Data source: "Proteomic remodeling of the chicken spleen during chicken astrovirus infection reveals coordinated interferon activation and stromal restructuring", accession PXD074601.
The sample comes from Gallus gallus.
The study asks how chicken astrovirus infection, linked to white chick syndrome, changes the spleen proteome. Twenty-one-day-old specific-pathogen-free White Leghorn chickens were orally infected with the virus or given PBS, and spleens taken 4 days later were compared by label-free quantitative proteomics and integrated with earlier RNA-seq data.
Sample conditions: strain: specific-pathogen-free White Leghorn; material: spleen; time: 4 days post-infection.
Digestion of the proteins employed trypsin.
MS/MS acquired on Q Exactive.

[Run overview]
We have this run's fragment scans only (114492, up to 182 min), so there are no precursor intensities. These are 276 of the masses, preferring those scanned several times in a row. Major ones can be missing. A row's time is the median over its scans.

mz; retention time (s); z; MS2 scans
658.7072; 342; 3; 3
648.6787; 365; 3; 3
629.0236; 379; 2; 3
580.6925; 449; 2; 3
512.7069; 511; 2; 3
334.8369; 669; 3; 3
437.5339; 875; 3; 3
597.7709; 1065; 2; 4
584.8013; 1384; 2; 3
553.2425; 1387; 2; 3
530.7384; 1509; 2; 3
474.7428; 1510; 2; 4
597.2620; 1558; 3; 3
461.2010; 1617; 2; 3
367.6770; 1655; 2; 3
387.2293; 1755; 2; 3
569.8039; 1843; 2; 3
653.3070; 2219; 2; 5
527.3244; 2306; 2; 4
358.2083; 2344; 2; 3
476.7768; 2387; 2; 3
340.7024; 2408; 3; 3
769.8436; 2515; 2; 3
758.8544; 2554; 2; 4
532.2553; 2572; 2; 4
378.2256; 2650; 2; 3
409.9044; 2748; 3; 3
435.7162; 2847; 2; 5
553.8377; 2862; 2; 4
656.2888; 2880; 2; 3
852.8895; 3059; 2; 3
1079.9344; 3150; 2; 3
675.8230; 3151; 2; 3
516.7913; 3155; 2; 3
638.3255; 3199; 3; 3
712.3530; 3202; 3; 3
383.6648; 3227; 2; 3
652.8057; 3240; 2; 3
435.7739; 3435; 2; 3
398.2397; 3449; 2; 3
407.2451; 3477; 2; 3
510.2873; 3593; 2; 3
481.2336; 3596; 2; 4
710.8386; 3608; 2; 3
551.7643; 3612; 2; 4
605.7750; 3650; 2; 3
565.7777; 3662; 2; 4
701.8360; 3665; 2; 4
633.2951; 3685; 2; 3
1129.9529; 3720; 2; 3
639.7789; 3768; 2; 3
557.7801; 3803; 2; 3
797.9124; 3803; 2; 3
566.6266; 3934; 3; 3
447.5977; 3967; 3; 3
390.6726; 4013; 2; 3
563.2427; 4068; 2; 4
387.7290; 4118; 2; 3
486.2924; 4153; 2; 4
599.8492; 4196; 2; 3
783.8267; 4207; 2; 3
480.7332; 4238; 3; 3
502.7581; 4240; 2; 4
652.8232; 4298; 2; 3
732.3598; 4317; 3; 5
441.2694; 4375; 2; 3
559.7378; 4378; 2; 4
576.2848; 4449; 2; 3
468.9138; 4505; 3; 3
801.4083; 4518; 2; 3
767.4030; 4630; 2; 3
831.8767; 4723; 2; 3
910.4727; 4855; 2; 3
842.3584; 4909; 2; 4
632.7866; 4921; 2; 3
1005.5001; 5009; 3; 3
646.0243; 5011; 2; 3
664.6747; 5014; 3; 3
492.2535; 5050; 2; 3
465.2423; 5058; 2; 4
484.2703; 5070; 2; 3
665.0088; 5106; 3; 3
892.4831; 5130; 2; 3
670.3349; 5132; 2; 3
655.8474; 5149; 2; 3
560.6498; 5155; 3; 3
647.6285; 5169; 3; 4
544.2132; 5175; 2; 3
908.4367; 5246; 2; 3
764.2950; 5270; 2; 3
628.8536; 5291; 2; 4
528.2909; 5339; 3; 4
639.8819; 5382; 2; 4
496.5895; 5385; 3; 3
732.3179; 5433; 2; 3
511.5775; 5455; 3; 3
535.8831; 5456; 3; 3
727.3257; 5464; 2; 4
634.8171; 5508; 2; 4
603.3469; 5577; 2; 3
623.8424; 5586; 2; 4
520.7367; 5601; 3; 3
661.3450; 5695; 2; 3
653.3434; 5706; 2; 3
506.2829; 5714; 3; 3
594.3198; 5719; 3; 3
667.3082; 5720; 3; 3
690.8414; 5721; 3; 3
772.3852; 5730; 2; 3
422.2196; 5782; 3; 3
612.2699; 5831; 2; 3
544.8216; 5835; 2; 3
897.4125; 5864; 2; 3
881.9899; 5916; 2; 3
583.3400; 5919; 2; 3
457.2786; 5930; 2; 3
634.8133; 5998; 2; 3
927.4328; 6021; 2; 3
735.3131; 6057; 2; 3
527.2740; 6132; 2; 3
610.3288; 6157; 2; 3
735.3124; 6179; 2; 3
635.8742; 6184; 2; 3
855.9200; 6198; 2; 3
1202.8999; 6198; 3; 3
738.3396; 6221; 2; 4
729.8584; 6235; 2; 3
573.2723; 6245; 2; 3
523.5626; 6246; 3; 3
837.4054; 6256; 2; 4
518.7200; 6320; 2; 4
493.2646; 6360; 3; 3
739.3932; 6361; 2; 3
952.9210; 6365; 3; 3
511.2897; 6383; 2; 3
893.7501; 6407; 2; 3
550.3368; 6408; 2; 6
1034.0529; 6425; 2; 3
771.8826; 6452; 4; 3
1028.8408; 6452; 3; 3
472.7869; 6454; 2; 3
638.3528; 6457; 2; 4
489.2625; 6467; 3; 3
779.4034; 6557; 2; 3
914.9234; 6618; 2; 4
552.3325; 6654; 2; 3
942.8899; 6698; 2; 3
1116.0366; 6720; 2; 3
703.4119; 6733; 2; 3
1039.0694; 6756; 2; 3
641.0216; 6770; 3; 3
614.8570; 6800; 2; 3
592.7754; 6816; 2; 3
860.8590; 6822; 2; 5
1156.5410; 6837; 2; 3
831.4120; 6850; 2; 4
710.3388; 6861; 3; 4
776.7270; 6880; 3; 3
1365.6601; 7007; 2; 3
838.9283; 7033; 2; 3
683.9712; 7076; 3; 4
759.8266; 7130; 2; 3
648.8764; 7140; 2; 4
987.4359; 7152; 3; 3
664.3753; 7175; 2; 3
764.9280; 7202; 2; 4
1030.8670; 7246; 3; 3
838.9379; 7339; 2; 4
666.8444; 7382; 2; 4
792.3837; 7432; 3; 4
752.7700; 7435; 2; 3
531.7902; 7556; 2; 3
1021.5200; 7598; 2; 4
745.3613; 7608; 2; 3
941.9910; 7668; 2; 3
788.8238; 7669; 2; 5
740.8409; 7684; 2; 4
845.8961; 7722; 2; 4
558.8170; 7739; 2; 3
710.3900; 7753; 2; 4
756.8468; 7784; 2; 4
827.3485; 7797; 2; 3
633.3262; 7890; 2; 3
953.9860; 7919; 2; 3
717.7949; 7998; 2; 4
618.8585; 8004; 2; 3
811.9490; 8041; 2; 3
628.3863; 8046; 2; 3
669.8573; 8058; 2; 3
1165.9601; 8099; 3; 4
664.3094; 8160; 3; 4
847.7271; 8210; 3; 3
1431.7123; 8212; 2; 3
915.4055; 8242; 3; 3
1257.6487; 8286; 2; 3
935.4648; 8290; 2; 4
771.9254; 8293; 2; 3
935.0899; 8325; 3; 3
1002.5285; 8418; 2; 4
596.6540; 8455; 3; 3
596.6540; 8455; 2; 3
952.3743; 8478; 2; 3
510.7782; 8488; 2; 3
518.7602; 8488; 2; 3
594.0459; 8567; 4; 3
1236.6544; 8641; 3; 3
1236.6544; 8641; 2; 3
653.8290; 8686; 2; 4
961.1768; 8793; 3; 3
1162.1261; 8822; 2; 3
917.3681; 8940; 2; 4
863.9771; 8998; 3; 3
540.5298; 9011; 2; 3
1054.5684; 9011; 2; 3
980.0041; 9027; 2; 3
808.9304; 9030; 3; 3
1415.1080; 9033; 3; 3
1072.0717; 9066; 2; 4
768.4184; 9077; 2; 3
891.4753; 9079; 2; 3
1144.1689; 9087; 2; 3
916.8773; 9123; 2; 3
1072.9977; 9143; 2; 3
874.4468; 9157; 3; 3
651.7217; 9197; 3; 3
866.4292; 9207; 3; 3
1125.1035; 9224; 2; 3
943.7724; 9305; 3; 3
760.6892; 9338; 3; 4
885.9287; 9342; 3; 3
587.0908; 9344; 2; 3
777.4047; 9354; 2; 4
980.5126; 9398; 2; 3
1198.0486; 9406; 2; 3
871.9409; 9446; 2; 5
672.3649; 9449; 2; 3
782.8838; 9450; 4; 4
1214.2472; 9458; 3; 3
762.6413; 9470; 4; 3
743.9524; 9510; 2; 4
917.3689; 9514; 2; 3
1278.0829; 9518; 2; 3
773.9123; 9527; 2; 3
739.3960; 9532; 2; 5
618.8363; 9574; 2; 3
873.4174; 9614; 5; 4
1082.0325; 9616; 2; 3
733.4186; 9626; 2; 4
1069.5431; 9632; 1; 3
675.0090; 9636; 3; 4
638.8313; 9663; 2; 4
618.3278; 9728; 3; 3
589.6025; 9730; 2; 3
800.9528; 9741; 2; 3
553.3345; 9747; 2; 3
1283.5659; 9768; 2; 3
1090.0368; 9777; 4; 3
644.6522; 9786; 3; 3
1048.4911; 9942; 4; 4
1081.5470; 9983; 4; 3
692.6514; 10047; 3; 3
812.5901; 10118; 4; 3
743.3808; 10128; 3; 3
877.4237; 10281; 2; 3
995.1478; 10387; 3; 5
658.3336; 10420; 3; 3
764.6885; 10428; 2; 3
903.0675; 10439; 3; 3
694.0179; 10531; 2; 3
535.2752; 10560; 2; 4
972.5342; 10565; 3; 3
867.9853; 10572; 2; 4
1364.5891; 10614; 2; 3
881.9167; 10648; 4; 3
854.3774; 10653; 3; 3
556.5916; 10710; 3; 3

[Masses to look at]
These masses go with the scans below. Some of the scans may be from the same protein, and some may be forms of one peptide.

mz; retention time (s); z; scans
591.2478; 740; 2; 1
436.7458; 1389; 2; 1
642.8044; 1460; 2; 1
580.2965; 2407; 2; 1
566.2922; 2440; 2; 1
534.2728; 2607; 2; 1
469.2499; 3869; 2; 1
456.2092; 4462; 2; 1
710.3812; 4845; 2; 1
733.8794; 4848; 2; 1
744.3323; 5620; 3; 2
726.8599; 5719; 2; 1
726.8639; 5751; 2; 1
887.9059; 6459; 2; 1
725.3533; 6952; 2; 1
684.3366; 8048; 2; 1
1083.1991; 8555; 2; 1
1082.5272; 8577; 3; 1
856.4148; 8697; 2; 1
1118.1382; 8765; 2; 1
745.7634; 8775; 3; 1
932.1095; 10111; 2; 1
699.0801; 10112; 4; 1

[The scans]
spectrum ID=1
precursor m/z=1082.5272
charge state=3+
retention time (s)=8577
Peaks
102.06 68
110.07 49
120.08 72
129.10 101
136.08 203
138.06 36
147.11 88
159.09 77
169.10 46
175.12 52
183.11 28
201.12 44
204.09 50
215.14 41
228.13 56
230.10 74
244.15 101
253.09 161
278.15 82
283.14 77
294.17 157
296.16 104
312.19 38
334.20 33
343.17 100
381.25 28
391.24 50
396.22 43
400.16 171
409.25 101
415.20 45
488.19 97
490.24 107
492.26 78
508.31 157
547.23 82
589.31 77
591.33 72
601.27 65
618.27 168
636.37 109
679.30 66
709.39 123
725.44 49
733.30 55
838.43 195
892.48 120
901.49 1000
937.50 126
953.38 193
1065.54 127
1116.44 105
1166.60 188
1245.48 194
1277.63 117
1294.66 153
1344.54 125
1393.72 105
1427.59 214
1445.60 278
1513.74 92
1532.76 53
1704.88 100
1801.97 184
Explained peaks: 147.11 [y1 +K], 508.31 [y4 +TLF], 709.39 [y7 +GGS], 838.43 [y8 +E], 937.50 [y9 +V], 1166.60 [y11 +TQ], 1294.66 [y12 +Q], 1393.72 [y13 +V], 1801.97 [y17], 901.49 [y17^2], 253.09 [b2 +DH], 400.16 [b3 +F], 547.23 [b4 +F], 618.27 [b5 +A], 129.10 [y1-H2O], 1277.63 [y12-NH3], 892.48 [y17-H2O^2], 1427.59 [b12-NH3], 215.14 [int TL], 228.13 [int VQ], 278.15 [int TPP-H2O], 296.16 [int TPP], 409.25 [int PPTL], 636.37 [int PPTLVQ], 102.06 [immonium E], 110.07 [immonium H], 120.08 [immonium F], 136.08 [immonium Y]
Shortlist:
1. DHFFANGYYEVTPPTLVQTQVEGGSTLFK: high

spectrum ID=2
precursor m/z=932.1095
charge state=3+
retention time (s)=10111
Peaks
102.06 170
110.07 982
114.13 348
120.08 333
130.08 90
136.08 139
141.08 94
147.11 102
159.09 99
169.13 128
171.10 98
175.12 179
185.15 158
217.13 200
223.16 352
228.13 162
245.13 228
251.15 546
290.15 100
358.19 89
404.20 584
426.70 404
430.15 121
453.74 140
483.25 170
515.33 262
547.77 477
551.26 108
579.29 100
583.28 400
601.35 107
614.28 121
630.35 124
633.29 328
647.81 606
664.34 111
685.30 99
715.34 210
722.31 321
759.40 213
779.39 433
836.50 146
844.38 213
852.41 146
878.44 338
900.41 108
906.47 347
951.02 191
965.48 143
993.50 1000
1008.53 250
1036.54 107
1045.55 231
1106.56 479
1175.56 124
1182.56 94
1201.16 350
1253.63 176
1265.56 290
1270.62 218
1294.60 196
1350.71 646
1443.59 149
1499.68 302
Explained peaks: 175.12 [y1 +R], 515.33 [y4 +LLN], 630.35 [y5 +D], 759.40 [y6 +E], 906.47 [y7 +F], 453.74 [y7^2], 993.50 [y8 +S], 1106.56 [y9 +I], 1253.63 [y10 +F], 1350.71 [y11 +P], 1499.68 [y12 +C[Methylthio]], 251.15 [b2 +HL], 715.34 [b6], 852.41 [b7 +H], 426.70 [b7^2], 965.48 [b8 +I], 483.25 [b8^2], 547.77 [b9^2 +E], 583.28 [b10^2 +A], 1294.60 [b11 +E], 647.81 [b11^2], 1443.59 [b12 +C[Methylthio]], 722.31 [b12^2], 844.38 [b14^2 +PF], 223.16 [a2], 217.13 [int PF-CO], 228.13 [int LN], 245.13 [int PF], 102.06 [immonium E], 110.07 [immonium H], 120.08 [immonium F], 136.08 [immonium Y]
Shortlist:
1. HLAEYTHIEAEC[Methylthio]PFISFEDLLNR picked at isotope +1: high

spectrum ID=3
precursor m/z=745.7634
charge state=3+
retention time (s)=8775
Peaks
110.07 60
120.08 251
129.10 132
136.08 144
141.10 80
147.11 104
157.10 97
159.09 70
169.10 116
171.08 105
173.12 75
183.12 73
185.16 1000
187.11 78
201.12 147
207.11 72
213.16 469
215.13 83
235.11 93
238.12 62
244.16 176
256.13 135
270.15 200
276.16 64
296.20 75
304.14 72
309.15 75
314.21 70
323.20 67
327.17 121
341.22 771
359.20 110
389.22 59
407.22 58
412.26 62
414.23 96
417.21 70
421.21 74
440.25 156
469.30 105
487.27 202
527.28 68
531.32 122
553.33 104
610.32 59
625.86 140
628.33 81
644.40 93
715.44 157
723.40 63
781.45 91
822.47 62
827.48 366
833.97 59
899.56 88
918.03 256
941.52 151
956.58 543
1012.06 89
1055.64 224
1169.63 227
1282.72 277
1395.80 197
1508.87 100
Explained peaks: 147.11 [y1 +K], 244.16 [y2 +P], 341.22 [y3 +P], 827.48 [y7], 941.52 [y8 +N], 1169.63 [y10 +DL], 1282.72 [y11 +L], 1395.80 [y12 +L], 1508.87 [y13 +L], 833.97 [y15^2 +SA], 918.03 [y17^2 +PA], 1012.06 [y19^2 +TS], 213.16 [b2 +VL], 314.21 [b3 +T], 129.10 [y1-H2O], 781.45 [y14-H2O^2], 296.20 [b3-H2O], 822.47 [b9-H2O], 185.16 [a2], 327.17 [int PASA], 440.25 [int PASAL], 487.27 [int PNFK], 553.33 [int PASALL], 120.08 [immonium F]
Shortlist:
1. VLTSPASALLLDLNPNFKPPK: high

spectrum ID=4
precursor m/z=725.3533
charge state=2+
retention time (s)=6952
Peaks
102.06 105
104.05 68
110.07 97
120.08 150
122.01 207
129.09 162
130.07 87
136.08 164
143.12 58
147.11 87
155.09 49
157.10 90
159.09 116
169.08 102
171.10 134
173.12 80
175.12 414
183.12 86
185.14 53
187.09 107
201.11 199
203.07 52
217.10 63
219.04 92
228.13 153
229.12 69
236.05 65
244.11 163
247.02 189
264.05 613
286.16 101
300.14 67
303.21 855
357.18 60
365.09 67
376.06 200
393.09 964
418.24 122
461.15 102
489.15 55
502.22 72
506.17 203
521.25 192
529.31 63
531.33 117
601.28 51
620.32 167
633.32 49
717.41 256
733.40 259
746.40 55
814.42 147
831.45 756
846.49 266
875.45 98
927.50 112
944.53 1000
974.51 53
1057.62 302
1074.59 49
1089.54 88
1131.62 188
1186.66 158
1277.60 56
Explained peaks: no ion series assigned
Shortlist: unknown
Some peaks fit a peptide that may have been co-isolated: SDIGEVILVGGMTR (2+), giving 203.07 [b2], 502.22 [b5], 521.25 [y5], 601.28 [b6], 620.32 [y6], 733.40 [y7], 846.49 [y8], 1074.59 [y10], 1131.62 [y11]

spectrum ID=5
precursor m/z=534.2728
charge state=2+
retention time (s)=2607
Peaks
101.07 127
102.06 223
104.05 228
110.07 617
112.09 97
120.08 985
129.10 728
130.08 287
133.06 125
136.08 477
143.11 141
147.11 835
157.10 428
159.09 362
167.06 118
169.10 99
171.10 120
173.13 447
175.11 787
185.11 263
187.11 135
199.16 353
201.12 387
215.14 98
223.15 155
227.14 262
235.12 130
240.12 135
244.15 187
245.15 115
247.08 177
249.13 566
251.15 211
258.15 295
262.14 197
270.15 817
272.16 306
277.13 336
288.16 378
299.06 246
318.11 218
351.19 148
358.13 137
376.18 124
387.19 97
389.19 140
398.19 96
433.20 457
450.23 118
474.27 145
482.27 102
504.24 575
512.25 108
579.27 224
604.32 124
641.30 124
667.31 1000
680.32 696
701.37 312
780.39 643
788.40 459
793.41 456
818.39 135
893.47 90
Explained peaks: 262.14 [y2 +DK], 376.18 [y3 +N], 433.20 [y4 +G], 504.24 [y5 +A], 667.31 [y6 +Y], 780.39 [y7 +L], 893.47 [y8 +I], 288.16 [b3 +SSI], 270.15 [b3-H2O], 788.40 [b8-H2O], 136.08 [immonium Y]
Shortlist:
1. SSILYAGNDK: high

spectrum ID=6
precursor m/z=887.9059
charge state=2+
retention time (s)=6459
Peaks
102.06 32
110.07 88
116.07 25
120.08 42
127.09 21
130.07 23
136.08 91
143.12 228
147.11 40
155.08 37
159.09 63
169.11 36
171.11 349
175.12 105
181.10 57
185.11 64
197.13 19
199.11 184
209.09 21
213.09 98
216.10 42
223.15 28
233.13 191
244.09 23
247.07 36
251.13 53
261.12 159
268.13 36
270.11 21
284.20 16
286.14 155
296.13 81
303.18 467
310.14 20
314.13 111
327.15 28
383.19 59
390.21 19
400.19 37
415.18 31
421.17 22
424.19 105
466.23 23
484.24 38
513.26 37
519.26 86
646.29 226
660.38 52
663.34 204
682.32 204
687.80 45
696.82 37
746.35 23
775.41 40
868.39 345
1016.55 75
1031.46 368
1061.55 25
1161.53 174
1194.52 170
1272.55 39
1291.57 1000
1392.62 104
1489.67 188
Explained peaks: 175.12 [y1 +R], 303.18 [y2 +Q], 519.26 [y4 +TD], 682.32 [y5 +Y], 868.39 [y6 +W], 1031.46 [y7 +Y], 1194.52 [y8 +Y], 1291.57 [y9 +P], 646.29 [y9^2], 1392.62 [y10 +T], 696.82 [y10^2], 1489.67 [y11 +P], 171.11 [b2 +GI], 286.14 [b3 +D], 383.19 [b4 +P], 484.24 [b5 +T], 400.19 [y3-H2O], 687.80 [y10-H2O^2], 268.13 [b3-H2O], 466.23 [b5-H2O], 143.12 [a2], 213.09 [int DP], 216.10 [int DQ-CO], 244.09 [int DQ], 261.12 [int PY], 314.13 [int DPT], 424.19 [int PYY], 136.08 [immonium Y]
Shortlist:
1. GIDPTPYYWYTDQR: high

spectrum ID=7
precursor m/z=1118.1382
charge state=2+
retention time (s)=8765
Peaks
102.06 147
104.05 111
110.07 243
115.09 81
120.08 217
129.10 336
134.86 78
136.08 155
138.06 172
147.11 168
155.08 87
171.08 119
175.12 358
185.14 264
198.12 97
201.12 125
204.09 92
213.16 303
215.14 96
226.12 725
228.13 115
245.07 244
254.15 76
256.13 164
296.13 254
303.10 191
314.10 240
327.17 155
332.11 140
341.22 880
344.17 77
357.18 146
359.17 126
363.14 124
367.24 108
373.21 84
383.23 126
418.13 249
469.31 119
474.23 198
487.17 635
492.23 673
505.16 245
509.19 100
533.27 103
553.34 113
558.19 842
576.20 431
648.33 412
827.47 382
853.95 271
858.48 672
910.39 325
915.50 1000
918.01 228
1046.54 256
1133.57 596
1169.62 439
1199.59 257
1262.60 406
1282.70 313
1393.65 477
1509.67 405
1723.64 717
Same neutral mass as scan 3, at another charge and at about the same time. Shared peaks include scan 3's b2, y1, y3, y7, y10, y11 and y17^2.
Explained peaks: 147.11 [y1 +K], 341.22 [y3 +PP], 469.31 [y4 +K], 827.47 [y7 +PNF], 1169.62 [y10 +DLN], 1282.70 [y11 +L], 918.01 [y17^2], 213.16 [b2 +VL], 129.10 [y1-H2O], 383.23 [b4-H2O], 120.08 [immonium F]
Shortlist:
1. VLTSPASALLLDLNPNFKPPK: fairly high

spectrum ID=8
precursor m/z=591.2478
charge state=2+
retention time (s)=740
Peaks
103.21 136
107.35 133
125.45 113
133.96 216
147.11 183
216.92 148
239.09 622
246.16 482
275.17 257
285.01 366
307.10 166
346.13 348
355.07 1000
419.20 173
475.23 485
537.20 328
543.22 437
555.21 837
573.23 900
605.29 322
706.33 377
Explained peaks: 147.11 [y1 +K], 275.17 [y2 +Q], 605.29 [y6], 706.33 [y7 +T]
Shortlist:
1. EGSDSTGDGTQK: medium

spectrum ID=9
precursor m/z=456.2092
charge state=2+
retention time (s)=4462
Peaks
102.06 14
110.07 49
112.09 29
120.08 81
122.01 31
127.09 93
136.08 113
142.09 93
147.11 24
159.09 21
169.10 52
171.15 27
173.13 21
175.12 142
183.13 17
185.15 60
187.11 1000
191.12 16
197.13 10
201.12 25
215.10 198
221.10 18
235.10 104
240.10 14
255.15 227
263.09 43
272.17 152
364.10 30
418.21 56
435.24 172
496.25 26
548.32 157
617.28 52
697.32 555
Explained peaks: 175.12 [y1 +R], 272.17 [y2 +P], 435.24 [y3 +Y], 548.32 [y4 +L], 697.32 [y5 +C[Methylthio]], 215.10 [b2 +DV], 364.10 [b3 +C[Methylthio]], 255.15 [y2-NH3], 418.21 [y3-NH3], 187.11 [a2], 263.09 [int C[Methylthio]L], 112.09 [immonium R-NH3], 136.08 [immonium Y]
Shortlist:
1. DVC[Methylthio]LYPR: high

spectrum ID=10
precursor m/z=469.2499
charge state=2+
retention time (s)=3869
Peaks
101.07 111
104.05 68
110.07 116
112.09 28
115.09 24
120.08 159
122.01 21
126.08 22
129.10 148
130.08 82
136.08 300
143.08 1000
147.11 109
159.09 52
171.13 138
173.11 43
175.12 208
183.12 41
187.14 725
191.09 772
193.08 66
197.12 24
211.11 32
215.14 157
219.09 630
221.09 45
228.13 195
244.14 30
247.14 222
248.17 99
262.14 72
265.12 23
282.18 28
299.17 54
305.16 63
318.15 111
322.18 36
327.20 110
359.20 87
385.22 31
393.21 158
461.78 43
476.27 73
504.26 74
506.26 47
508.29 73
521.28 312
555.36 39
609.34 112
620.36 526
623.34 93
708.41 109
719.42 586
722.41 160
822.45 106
Explained peaks: 175.12 [y1 +R], 322.18 [y2 +F], 521.28 [y4 +QA], 620.36 [y5 +V], 719.42 [y6 +V], 318.15 [b3 +SMV], 305.16 [y2-NH3], 504.26 [y4-NH3], 191.09 [a2], 299.17 [int VQA], 327.20 [int VVQ], 104.05 [immonium M], 112.09 [immonium R-NH3], 120.08 [immonium F]
Shortlist:
1. SMVVQAFR: high

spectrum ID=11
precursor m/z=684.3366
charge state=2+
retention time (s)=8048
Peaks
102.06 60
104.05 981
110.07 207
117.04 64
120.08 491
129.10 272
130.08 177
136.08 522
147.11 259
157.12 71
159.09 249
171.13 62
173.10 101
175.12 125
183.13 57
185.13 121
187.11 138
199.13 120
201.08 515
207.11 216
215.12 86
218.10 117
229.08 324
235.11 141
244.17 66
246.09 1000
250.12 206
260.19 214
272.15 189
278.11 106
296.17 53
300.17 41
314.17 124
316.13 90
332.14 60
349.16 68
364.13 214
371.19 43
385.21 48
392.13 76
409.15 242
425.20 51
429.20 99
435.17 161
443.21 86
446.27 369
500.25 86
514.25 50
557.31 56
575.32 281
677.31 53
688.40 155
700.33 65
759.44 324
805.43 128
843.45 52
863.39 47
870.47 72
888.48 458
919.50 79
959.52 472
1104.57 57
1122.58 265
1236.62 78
Explained peaks: 147.11 [y1 +K], 446.27 [y3 +WL], 575.32 [y4 +E], 688.40 [y5 +I], 759.44 [y6 +A], 888.48 [y7 +E], 959.52 [y8 +A], 1122.58 [y9 +Y], 1236.62 [y10 +N], 246.09 [b2 +MN], 409.15 [b3 +Y], 557.31 [y4-H2O], 870.47 [y7-H2O], 1104.57 [y9-H2O], 392.13 [b3-NH3], 218.10 [a2], 250.12 [int NY-CO], 278.11 [int NY], 300.17 [int WL], 314.17 [int EAI], 316.13 [int EW], 385.21 [int AEAI], 443.21 [int EAIE], 500.25 [int AIEW], 102.06 [immonium E], 104.05 [immonium M], 136.08 [immonium Y]
Shortlist:
1. MNYAEAIEWLK: high

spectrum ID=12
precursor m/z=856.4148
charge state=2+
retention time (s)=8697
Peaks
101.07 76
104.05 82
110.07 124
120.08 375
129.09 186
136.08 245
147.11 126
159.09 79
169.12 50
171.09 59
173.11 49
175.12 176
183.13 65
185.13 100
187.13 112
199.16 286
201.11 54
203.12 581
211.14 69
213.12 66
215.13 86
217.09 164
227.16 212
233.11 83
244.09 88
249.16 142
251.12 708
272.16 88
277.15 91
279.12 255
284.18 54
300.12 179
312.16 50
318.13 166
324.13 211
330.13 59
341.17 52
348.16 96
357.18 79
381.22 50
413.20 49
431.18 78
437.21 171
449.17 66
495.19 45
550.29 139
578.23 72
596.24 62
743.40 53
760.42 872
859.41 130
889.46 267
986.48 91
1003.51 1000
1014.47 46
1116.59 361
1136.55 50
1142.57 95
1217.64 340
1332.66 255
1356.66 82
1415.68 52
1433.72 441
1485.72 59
Explained peaks: 175.12 [y1 +R], 550.29 [y4 +LLC[Methylthio]], 760.42 [y6 +PI], 889.46 [y7 +E], 1003.51 [y8 +N], 1116.59 [y9 +I], 1217.64 [y10 +T], 1332.66 [y11 +D], 1433.72 [y12 +T], 279.12 [b2 +FM], 495.19 [b4 +TD], 596.24 [b5 +T], 743.40 [y6-NH3], 986.48 [y8-NH3], 578.23 [b5-H2O], 251.12 [a2], 244.09 [int NE], 300.12 [int TDT-H2O], 318.13 [int TDT], 449.17 [int MTDT], 104.05 [immonium M], 120.08 [immonium F]
Shortlist:
1. FMTDTINEPILLC[Methylthio]R: high

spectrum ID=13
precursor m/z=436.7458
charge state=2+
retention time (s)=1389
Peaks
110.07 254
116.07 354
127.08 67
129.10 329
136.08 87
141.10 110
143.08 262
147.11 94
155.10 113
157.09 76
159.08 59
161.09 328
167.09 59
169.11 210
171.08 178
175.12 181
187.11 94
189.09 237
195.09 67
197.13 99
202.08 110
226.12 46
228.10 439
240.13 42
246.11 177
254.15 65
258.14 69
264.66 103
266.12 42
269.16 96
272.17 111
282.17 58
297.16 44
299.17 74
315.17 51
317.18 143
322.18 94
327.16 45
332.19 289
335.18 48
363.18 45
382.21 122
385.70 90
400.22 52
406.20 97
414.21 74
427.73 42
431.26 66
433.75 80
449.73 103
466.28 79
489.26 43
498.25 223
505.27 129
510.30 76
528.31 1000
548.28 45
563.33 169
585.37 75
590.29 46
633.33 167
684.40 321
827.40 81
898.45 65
Explained peaks: 147.11 [y1 +K], 332.19 [y3 +GQ], 431.26 [y4 +V], 528.31 [y5 +P], 264.66 [y5^2], 684.40 [y7 +GV], 189.09 [b2 +ST], 246.11 [b3 +G], 315.17 [y3-NH3], 228.10 [b3-H2O], 161.09 [a2], 382.21 [int PVGQ]
Shortlist:
1. STGVPVGQK: high

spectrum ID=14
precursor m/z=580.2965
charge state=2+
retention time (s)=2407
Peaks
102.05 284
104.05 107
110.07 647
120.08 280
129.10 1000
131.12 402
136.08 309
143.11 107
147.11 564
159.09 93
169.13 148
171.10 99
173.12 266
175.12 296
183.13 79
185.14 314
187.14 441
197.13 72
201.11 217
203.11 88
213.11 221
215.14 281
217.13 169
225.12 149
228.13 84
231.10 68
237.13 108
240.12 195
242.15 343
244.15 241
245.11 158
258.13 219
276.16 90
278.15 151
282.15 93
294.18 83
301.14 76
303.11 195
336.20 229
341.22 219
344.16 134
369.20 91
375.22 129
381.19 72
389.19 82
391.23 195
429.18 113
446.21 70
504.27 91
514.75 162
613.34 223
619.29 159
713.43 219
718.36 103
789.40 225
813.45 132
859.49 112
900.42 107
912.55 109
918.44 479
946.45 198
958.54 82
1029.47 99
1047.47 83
Explained peaks: 147.11 [y1 +K], 276.16 [y2 +E], 375.22 [y3 +V], 504.27 [y4 +E], 619.29 [y5 +D], 718.36 [y6 +V], 789.40 [y7 +A], 918.44 [y8 +E], 242.15 [b2 +LQ], 301.14 [y5-H2O^2], 900.42 [y8-H2O], 1029.47 [y9-NH3], 514.75 [y9-H2O^2], 225.12 [b2-NH3], 102.05 [immonium E]
Shortlist:
1. LQEAVDEVEK: high

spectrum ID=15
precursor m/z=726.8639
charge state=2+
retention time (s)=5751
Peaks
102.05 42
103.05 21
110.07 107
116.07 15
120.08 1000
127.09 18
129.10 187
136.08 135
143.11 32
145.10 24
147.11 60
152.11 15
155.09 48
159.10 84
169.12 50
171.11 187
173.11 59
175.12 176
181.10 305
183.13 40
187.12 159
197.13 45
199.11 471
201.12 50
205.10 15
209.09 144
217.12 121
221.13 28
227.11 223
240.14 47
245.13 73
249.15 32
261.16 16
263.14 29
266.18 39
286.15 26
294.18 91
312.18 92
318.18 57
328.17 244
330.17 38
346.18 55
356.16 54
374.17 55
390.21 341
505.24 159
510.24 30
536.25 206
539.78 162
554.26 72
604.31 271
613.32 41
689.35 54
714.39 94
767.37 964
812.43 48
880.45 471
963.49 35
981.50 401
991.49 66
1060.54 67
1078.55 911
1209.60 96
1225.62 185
Explained peaks: 175.12 [y1 +R], 390.21 [y3 +SQ], 505.24 [y4 +D], 604.31 [y5 +V], 767.37 [y6 +Y], 880.45 [y7 +I], 981.50 [y8 +T], 1078.55 [y9 +P], 539.78 [y9^2], 1225.62 [y10 +F], 613.32 [y10^2], 374.17 [b3 +EPF], 963.49 [y8-H2O], 1060.54 [y9-H2O], 209.09 [b2-H2O], 356.16 [b3-H2O], 554.26 [b5-H2O], 102.05 [a1], 199.11 [a2], 346.18 [a3], 245.13 [int PF], 263.14 [int YV], 689.35 [int PTIYVD], 120.08 [immonium F], 136.08 [immonium Y]
Shortlist:
1. EPFPTIYVDSQR picked at isotope +1: high

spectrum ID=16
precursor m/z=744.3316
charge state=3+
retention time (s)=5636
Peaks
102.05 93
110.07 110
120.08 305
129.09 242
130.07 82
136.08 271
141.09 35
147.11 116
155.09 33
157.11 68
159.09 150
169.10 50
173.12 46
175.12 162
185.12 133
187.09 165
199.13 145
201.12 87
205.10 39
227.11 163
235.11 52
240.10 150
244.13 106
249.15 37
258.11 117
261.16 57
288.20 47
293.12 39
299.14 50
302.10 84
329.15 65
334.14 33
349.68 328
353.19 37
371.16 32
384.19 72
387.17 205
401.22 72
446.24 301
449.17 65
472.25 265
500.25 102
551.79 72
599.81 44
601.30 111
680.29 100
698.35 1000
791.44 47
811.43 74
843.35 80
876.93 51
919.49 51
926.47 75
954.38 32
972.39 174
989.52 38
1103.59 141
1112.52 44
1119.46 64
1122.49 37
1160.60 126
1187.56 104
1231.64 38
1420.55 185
Explained peaks: 175.12 [y1 +R], 401.22 [y3 +PE], 472.25 [y4 +A], 601.30 [y5 +E], 698.35 [y6 +P], 349.68 [y6^2], 811.43 [y7 +I], 926.47 [y8 +D], 1112.52 [y10 +GE], 680.29 [b6], 843.35 [b7 +Y], 972.39 [b8 +E], 1119.46 [b9 +F], 1420.55 [b12 +GED], 384.19 [y3-NH3], 954.38 [b8-H2O], 205.10 [int FG], 293.12 [int YE], 302.10 [int GED], 334.14 [int EFG], 449.17 [int FGED], 102.05 [immonium E], 120.08 [immonium F], 136.08 [immonium Y]
Shortlist:
1. KDDGTYYEFGEDIPEAPER: high

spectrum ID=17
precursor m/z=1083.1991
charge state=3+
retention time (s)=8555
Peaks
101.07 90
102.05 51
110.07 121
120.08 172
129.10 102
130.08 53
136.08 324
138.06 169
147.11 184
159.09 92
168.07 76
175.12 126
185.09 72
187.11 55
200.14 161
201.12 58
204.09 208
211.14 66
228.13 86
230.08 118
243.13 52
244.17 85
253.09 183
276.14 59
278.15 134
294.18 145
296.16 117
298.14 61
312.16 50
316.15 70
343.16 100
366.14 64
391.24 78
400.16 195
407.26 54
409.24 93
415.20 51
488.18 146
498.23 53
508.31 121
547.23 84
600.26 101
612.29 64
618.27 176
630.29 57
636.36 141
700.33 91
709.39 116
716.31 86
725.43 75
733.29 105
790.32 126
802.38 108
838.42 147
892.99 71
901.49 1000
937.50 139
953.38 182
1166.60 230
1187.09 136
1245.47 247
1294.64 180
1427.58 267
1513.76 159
Explained peaks: 147.11 [y1 +K], 294.18 [y2 +F], 407.26 [y3 +L], 508.31 [y4 +T], 709.39 [y7 +GGS], 838.42 [y8 +E], 937.50 [y9 +V], 1166.60 [y11 +TQ], 901.49 [y17^2], 253.09 [b2 +DH], 400.16 [b3 +F], 547.23 [b4 +F], 618.27 [b5 +A], 733.29 [b6 +N[Deamidated]], 790.32 [b7 +G], 953.38 [b8 +Y], 1245.47 [b10 +YE], 129.10 [y1-H2O], 892.99 [y17-NH3^2], 600.26 [b5-H2O], 1427.58 [b12-H2O], 200.14 [int VQ-CO], 228.13 [int VQ], 278.15 [int TPP-H2O], 296.16 [int TPP], 343.16 [int VEGG], 409.24 [int PPTL], 101.07 [immonium Q], 102.05 [immonium E], 110.07 [immonium H], 120.08 [immonium F], 136.08 [immonium Y]
Shortlist:
1. DHFFAN[Deamidated]GYYEVTPPTLVQTQVEGGSTLFK picked at isotope +1: fairly high

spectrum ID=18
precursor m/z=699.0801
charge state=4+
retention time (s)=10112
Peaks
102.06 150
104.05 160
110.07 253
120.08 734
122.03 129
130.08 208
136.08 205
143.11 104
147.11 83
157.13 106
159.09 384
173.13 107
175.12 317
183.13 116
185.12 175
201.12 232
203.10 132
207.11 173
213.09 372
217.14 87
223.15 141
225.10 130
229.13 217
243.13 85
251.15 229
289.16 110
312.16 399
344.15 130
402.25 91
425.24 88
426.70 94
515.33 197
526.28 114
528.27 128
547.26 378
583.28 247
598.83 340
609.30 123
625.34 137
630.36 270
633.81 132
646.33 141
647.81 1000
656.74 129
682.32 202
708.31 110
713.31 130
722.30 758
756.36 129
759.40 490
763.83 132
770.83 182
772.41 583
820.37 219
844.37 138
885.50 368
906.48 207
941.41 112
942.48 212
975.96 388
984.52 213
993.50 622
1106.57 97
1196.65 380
Explained peaks: 175.12 [y1 +R], 289.16 [y2 +N], 402.25 [y3 +L], 515.33 [y4 +L], 630.36 [y5 +D], 759.40 [y6 +E], 906.48 [y7 +F], 993.50 [y8 +S], 251.15 [b2 +HL], 426.70 [b7^2], 583.28 [b10^2 +IEA], 647.81 [b11^2 +E], 722.30 [b12^2 +C[Methylthio]], 770.83 [b13^2 +P], 844.37 [b14^2 +F], 713.31 [b12-H2O^2], 223.15 [a2], 173.13 [int IS-CO], 201.12 [int IS], 243.13 [int IE], 102.06 [immonium E], 110.07 [immonium H], 120.08 [immonium F], 136.08 [immonium Y]
Shortlist:
1. HLAEYTHIEAEC[Methylthio]PFISFEDLLNR: high
Likely interfering peptide: TTPDVIFVFGFR (2+), giving 203.10 [b2], 526.28 [y4], 625.34 [y5], 772.41 [y6], 885.50 [y7], 1196.65 [y10]

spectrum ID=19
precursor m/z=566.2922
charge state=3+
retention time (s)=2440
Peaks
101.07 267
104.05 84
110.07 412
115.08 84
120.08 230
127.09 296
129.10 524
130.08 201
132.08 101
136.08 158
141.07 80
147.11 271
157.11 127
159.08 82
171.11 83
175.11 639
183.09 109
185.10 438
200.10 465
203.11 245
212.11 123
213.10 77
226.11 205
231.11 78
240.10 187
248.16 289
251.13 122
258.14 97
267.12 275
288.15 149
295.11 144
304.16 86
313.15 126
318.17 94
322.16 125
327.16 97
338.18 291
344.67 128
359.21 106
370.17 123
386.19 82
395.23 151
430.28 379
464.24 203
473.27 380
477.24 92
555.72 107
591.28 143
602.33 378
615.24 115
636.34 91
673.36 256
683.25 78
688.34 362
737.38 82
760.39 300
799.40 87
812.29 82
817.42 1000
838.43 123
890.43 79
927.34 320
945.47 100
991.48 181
Explained peaks: 477.24 [y4], 591.28 [y5 +N], 688.34 [y6 +P], 344.67 [y6^2], 890.43 [y8 +TT], 991.48 [y9 +T], 159.08 [b2 +GT], 157.11 [y1-H2O], 386.19 [y7-H2O^2], 288.15 [b6-H2O^2], 110.07 [immonium H]
Shortlist:
1. GTLPSHITTTPNSNTR: fairly high

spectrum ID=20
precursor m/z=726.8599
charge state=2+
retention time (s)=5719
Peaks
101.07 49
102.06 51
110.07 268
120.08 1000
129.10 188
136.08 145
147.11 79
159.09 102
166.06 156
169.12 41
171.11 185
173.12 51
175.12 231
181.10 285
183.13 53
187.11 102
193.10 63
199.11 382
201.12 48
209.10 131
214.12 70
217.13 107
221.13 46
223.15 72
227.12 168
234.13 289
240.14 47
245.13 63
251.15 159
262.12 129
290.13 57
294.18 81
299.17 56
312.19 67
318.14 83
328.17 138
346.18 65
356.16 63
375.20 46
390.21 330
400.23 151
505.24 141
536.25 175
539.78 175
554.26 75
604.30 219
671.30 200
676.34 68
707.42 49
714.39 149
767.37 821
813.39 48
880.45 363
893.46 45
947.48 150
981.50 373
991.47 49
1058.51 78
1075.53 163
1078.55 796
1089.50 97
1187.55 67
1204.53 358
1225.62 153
Explained peaks: 175.12 [y1 +R], 390.21 [y3 +SQ], 505.24 [y4 +D], 604.30 [y5 +V], 767.37 [y6 +Y], 880.45 [y7 +I], 981.50 [y8 +T], 1078.55 [y9 +P], 539.78 [y9^2], 1225.62 [y10 +F], 947.48 [b8], 356.16 [b3-H2O], 554.26 [b5-H2O], 102.06 [a1], 346.18 [a3], 294.18 [int PTI-H2O], 312.19 [int PTI], 120.08 [immonium F], 136.08 [immonium Y]
Shortlist:
1. EPFPTIYVDSQR picked at isotope +1: high

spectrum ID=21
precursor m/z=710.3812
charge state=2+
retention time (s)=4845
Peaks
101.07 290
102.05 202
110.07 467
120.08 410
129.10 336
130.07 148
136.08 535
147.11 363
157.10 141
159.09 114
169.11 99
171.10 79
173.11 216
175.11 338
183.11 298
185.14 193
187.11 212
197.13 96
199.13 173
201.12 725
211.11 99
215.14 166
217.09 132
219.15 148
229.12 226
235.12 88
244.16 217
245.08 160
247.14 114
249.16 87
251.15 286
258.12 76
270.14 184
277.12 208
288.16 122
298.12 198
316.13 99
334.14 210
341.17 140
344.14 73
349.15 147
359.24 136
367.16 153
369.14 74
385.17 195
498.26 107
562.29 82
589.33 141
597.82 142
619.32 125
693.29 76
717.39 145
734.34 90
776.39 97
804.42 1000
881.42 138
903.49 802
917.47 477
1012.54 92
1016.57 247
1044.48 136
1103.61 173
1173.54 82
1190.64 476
Explained peaks: 359.24 [y3 +ALR], 589.33 [y5 +TE], 717.39 [y6 +Q], 804.42 [y7 +S], 903.49 [y8 +V], 1016.57 [y9 +L], 1103.61 [y10 +S], 1190.64 [y11 +S], 229.12 [b2 +EV], 211.11 [b2-H2O], 385.17 [b4-H2O], 498.26 [b5-H2O], 102.05 [a1], 201.12 [a2]
Shortlist:
1. EVSSLVSQTEALR picked at isotope +1: high

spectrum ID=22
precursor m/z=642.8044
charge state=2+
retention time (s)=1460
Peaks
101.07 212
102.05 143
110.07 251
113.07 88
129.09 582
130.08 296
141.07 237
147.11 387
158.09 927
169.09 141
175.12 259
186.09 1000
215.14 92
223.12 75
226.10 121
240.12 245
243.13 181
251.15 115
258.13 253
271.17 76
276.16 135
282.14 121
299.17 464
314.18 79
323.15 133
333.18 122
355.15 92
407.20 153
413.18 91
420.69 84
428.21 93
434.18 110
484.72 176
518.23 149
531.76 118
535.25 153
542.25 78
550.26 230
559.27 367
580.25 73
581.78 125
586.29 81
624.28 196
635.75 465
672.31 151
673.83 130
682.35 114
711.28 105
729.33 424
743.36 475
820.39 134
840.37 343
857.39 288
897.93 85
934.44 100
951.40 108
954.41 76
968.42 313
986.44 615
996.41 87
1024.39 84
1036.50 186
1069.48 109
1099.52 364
Explained peaks: 147.11 [y1 +K], 276.16 [y2 +E], 407.20 [y3 +M], 535.25 [y4 +Q], 672.31 [y5 +H], 729.33 [y6 +G], 857.39 [y7 +Q], 986.44 [y8 +E], 1099.52 [y9 +L], 550.26 [y9^2], 186.09 [b2 +NA], 299.17 [b3 +L], 428.21 [b4 +E], 518.23 [y4-NH3], 840.37 [y7-NH3], 420.69 [y7-NH3^2], 968.42 [y8-H2O], 484.72 [y8-H2O^2], 282.14 [b3-NH3], 158.09 [a2], 323.15 [int QGH], 101.07 [immonium Q], 110.07 [immonium H]
Shortlist:
1. NALEQGHQMEK: high

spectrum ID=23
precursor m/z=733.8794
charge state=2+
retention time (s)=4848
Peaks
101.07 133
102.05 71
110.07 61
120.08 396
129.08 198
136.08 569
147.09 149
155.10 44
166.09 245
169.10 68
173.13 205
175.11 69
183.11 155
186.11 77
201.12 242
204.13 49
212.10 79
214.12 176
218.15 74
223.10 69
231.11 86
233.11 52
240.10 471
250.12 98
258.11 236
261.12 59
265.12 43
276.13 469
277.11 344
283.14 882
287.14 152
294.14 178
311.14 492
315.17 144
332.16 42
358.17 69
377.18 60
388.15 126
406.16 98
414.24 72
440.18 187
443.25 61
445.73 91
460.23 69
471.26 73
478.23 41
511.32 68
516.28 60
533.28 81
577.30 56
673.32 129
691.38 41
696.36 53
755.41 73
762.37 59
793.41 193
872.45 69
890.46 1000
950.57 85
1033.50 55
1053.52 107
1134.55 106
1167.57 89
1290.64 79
Explained peaks: 218.15 [y2 +AK], 696.36 [y6], 793.41 [y7 +P], 890.46 [y8 +P], 445.73 [y8^2], 1053.52 [y9 +Y], 1167.57 [y10 +N], 201.12 [b2 +VT], 414.24 [b4 +VN], 577.30 [b5 +Y], 315.17 [y3-H2O], 872.45 [y8-H2O], 183.11 [b2-H2O], 173.13 [a2], 377.18 [int VNY], 471.26 [int PPYI], 478.23 [int TVNY], 673.32 [int PPYISD], 136.08 [immonium Y]
Shortlist:
1. VTVNYPPYISDAK: high

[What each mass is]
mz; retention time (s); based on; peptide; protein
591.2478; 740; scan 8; EGSDSTGDGTQK (uncertain); NARS, if the peptide is right
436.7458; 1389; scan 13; STGVPVGQK; Protein CEPU-1 (Q90773)
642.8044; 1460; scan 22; NALEQGHQMEK; CLIP2
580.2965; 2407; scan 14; LQEAVDEVEK; CLIP2
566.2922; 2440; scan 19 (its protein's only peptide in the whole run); GTLPSHITTTPNSNTR; MT-ND4 (rests on one peptide)
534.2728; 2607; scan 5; SSILYAGNDK; Protein CEPU-1 (Q90773)
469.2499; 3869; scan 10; SMVVQAFR; NARS
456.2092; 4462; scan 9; DVC[Methylthio]LYPR; NARS
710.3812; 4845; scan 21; EVSSLVSQTEALR picked at isotope +1; CLIP2
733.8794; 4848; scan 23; VTVNYPPYISDAK; Protein CEPU-1 (Q90773)
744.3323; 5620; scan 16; KDDGTYYEFGEDIPEAPER; NARS
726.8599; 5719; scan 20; EPFPTIYVDSQR picked at isotope +1; NARS
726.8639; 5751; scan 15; EPFPTIYVDSQR picked at isotope +1; NARS
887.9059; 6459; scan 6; GIDPTPYYWYTDQR; NARS
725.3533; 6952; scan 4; no label; -
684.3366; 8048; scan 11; MNYAEAIEWLK; NARS
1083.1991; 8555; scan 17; DHFFAN[Deamidated]GYYEVTPPTLVQTQVEGGSTLFK picked at isotope +1; NARS
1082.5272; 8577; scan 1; DHFFANGYYEVTPPTLVQTQVEGGSTLFK; NARS
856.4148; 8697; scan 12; FMTDTINEPILLC[Methylthio]R; NARS
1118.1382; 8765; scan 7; VLTSPASALLLDLNPNFKPPK; NARS
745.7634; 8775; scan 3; VLTSPASALLLDLNPNFKPPK; NARS
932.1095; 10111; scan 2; HLAEYTHIEAEC[Methylthio]PFISFEDLLNR picked at isotope +1; NARS
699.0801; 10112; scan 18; HLAEYTHIEAEC[Methylthio]PFISFEDLLNR; NARS

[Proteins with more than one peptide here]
- Scans 1, 2, 3, 6, 7, 9, 10, 11, 12, 15, 16, 17, 18 and 20: 10 peptides of Asparagine--tRNA ligase, cytoplasmic (NARS, A0A8V0Y952). These scans cover residues 50-61, 263-299, 344-366, 378-398, 404-414, 420-452, 506-519 and 548-554 of its 561 residues. Scan 8 may belong here too.
- Scans 5, 13 and 23: 3 peptides of Protein CEPU-1 (Q90773). These scans cover residues 70-79 and 215-236 of its 353 residues.
- Scans 14, 21 and 22: 3 peptides of CAP-Gly domain containing linker protein 2 (CLIP2, A0A8V1ALZ1). These scans cover residues 683-692, 832-844 and 993-1003 of its 1040 residues.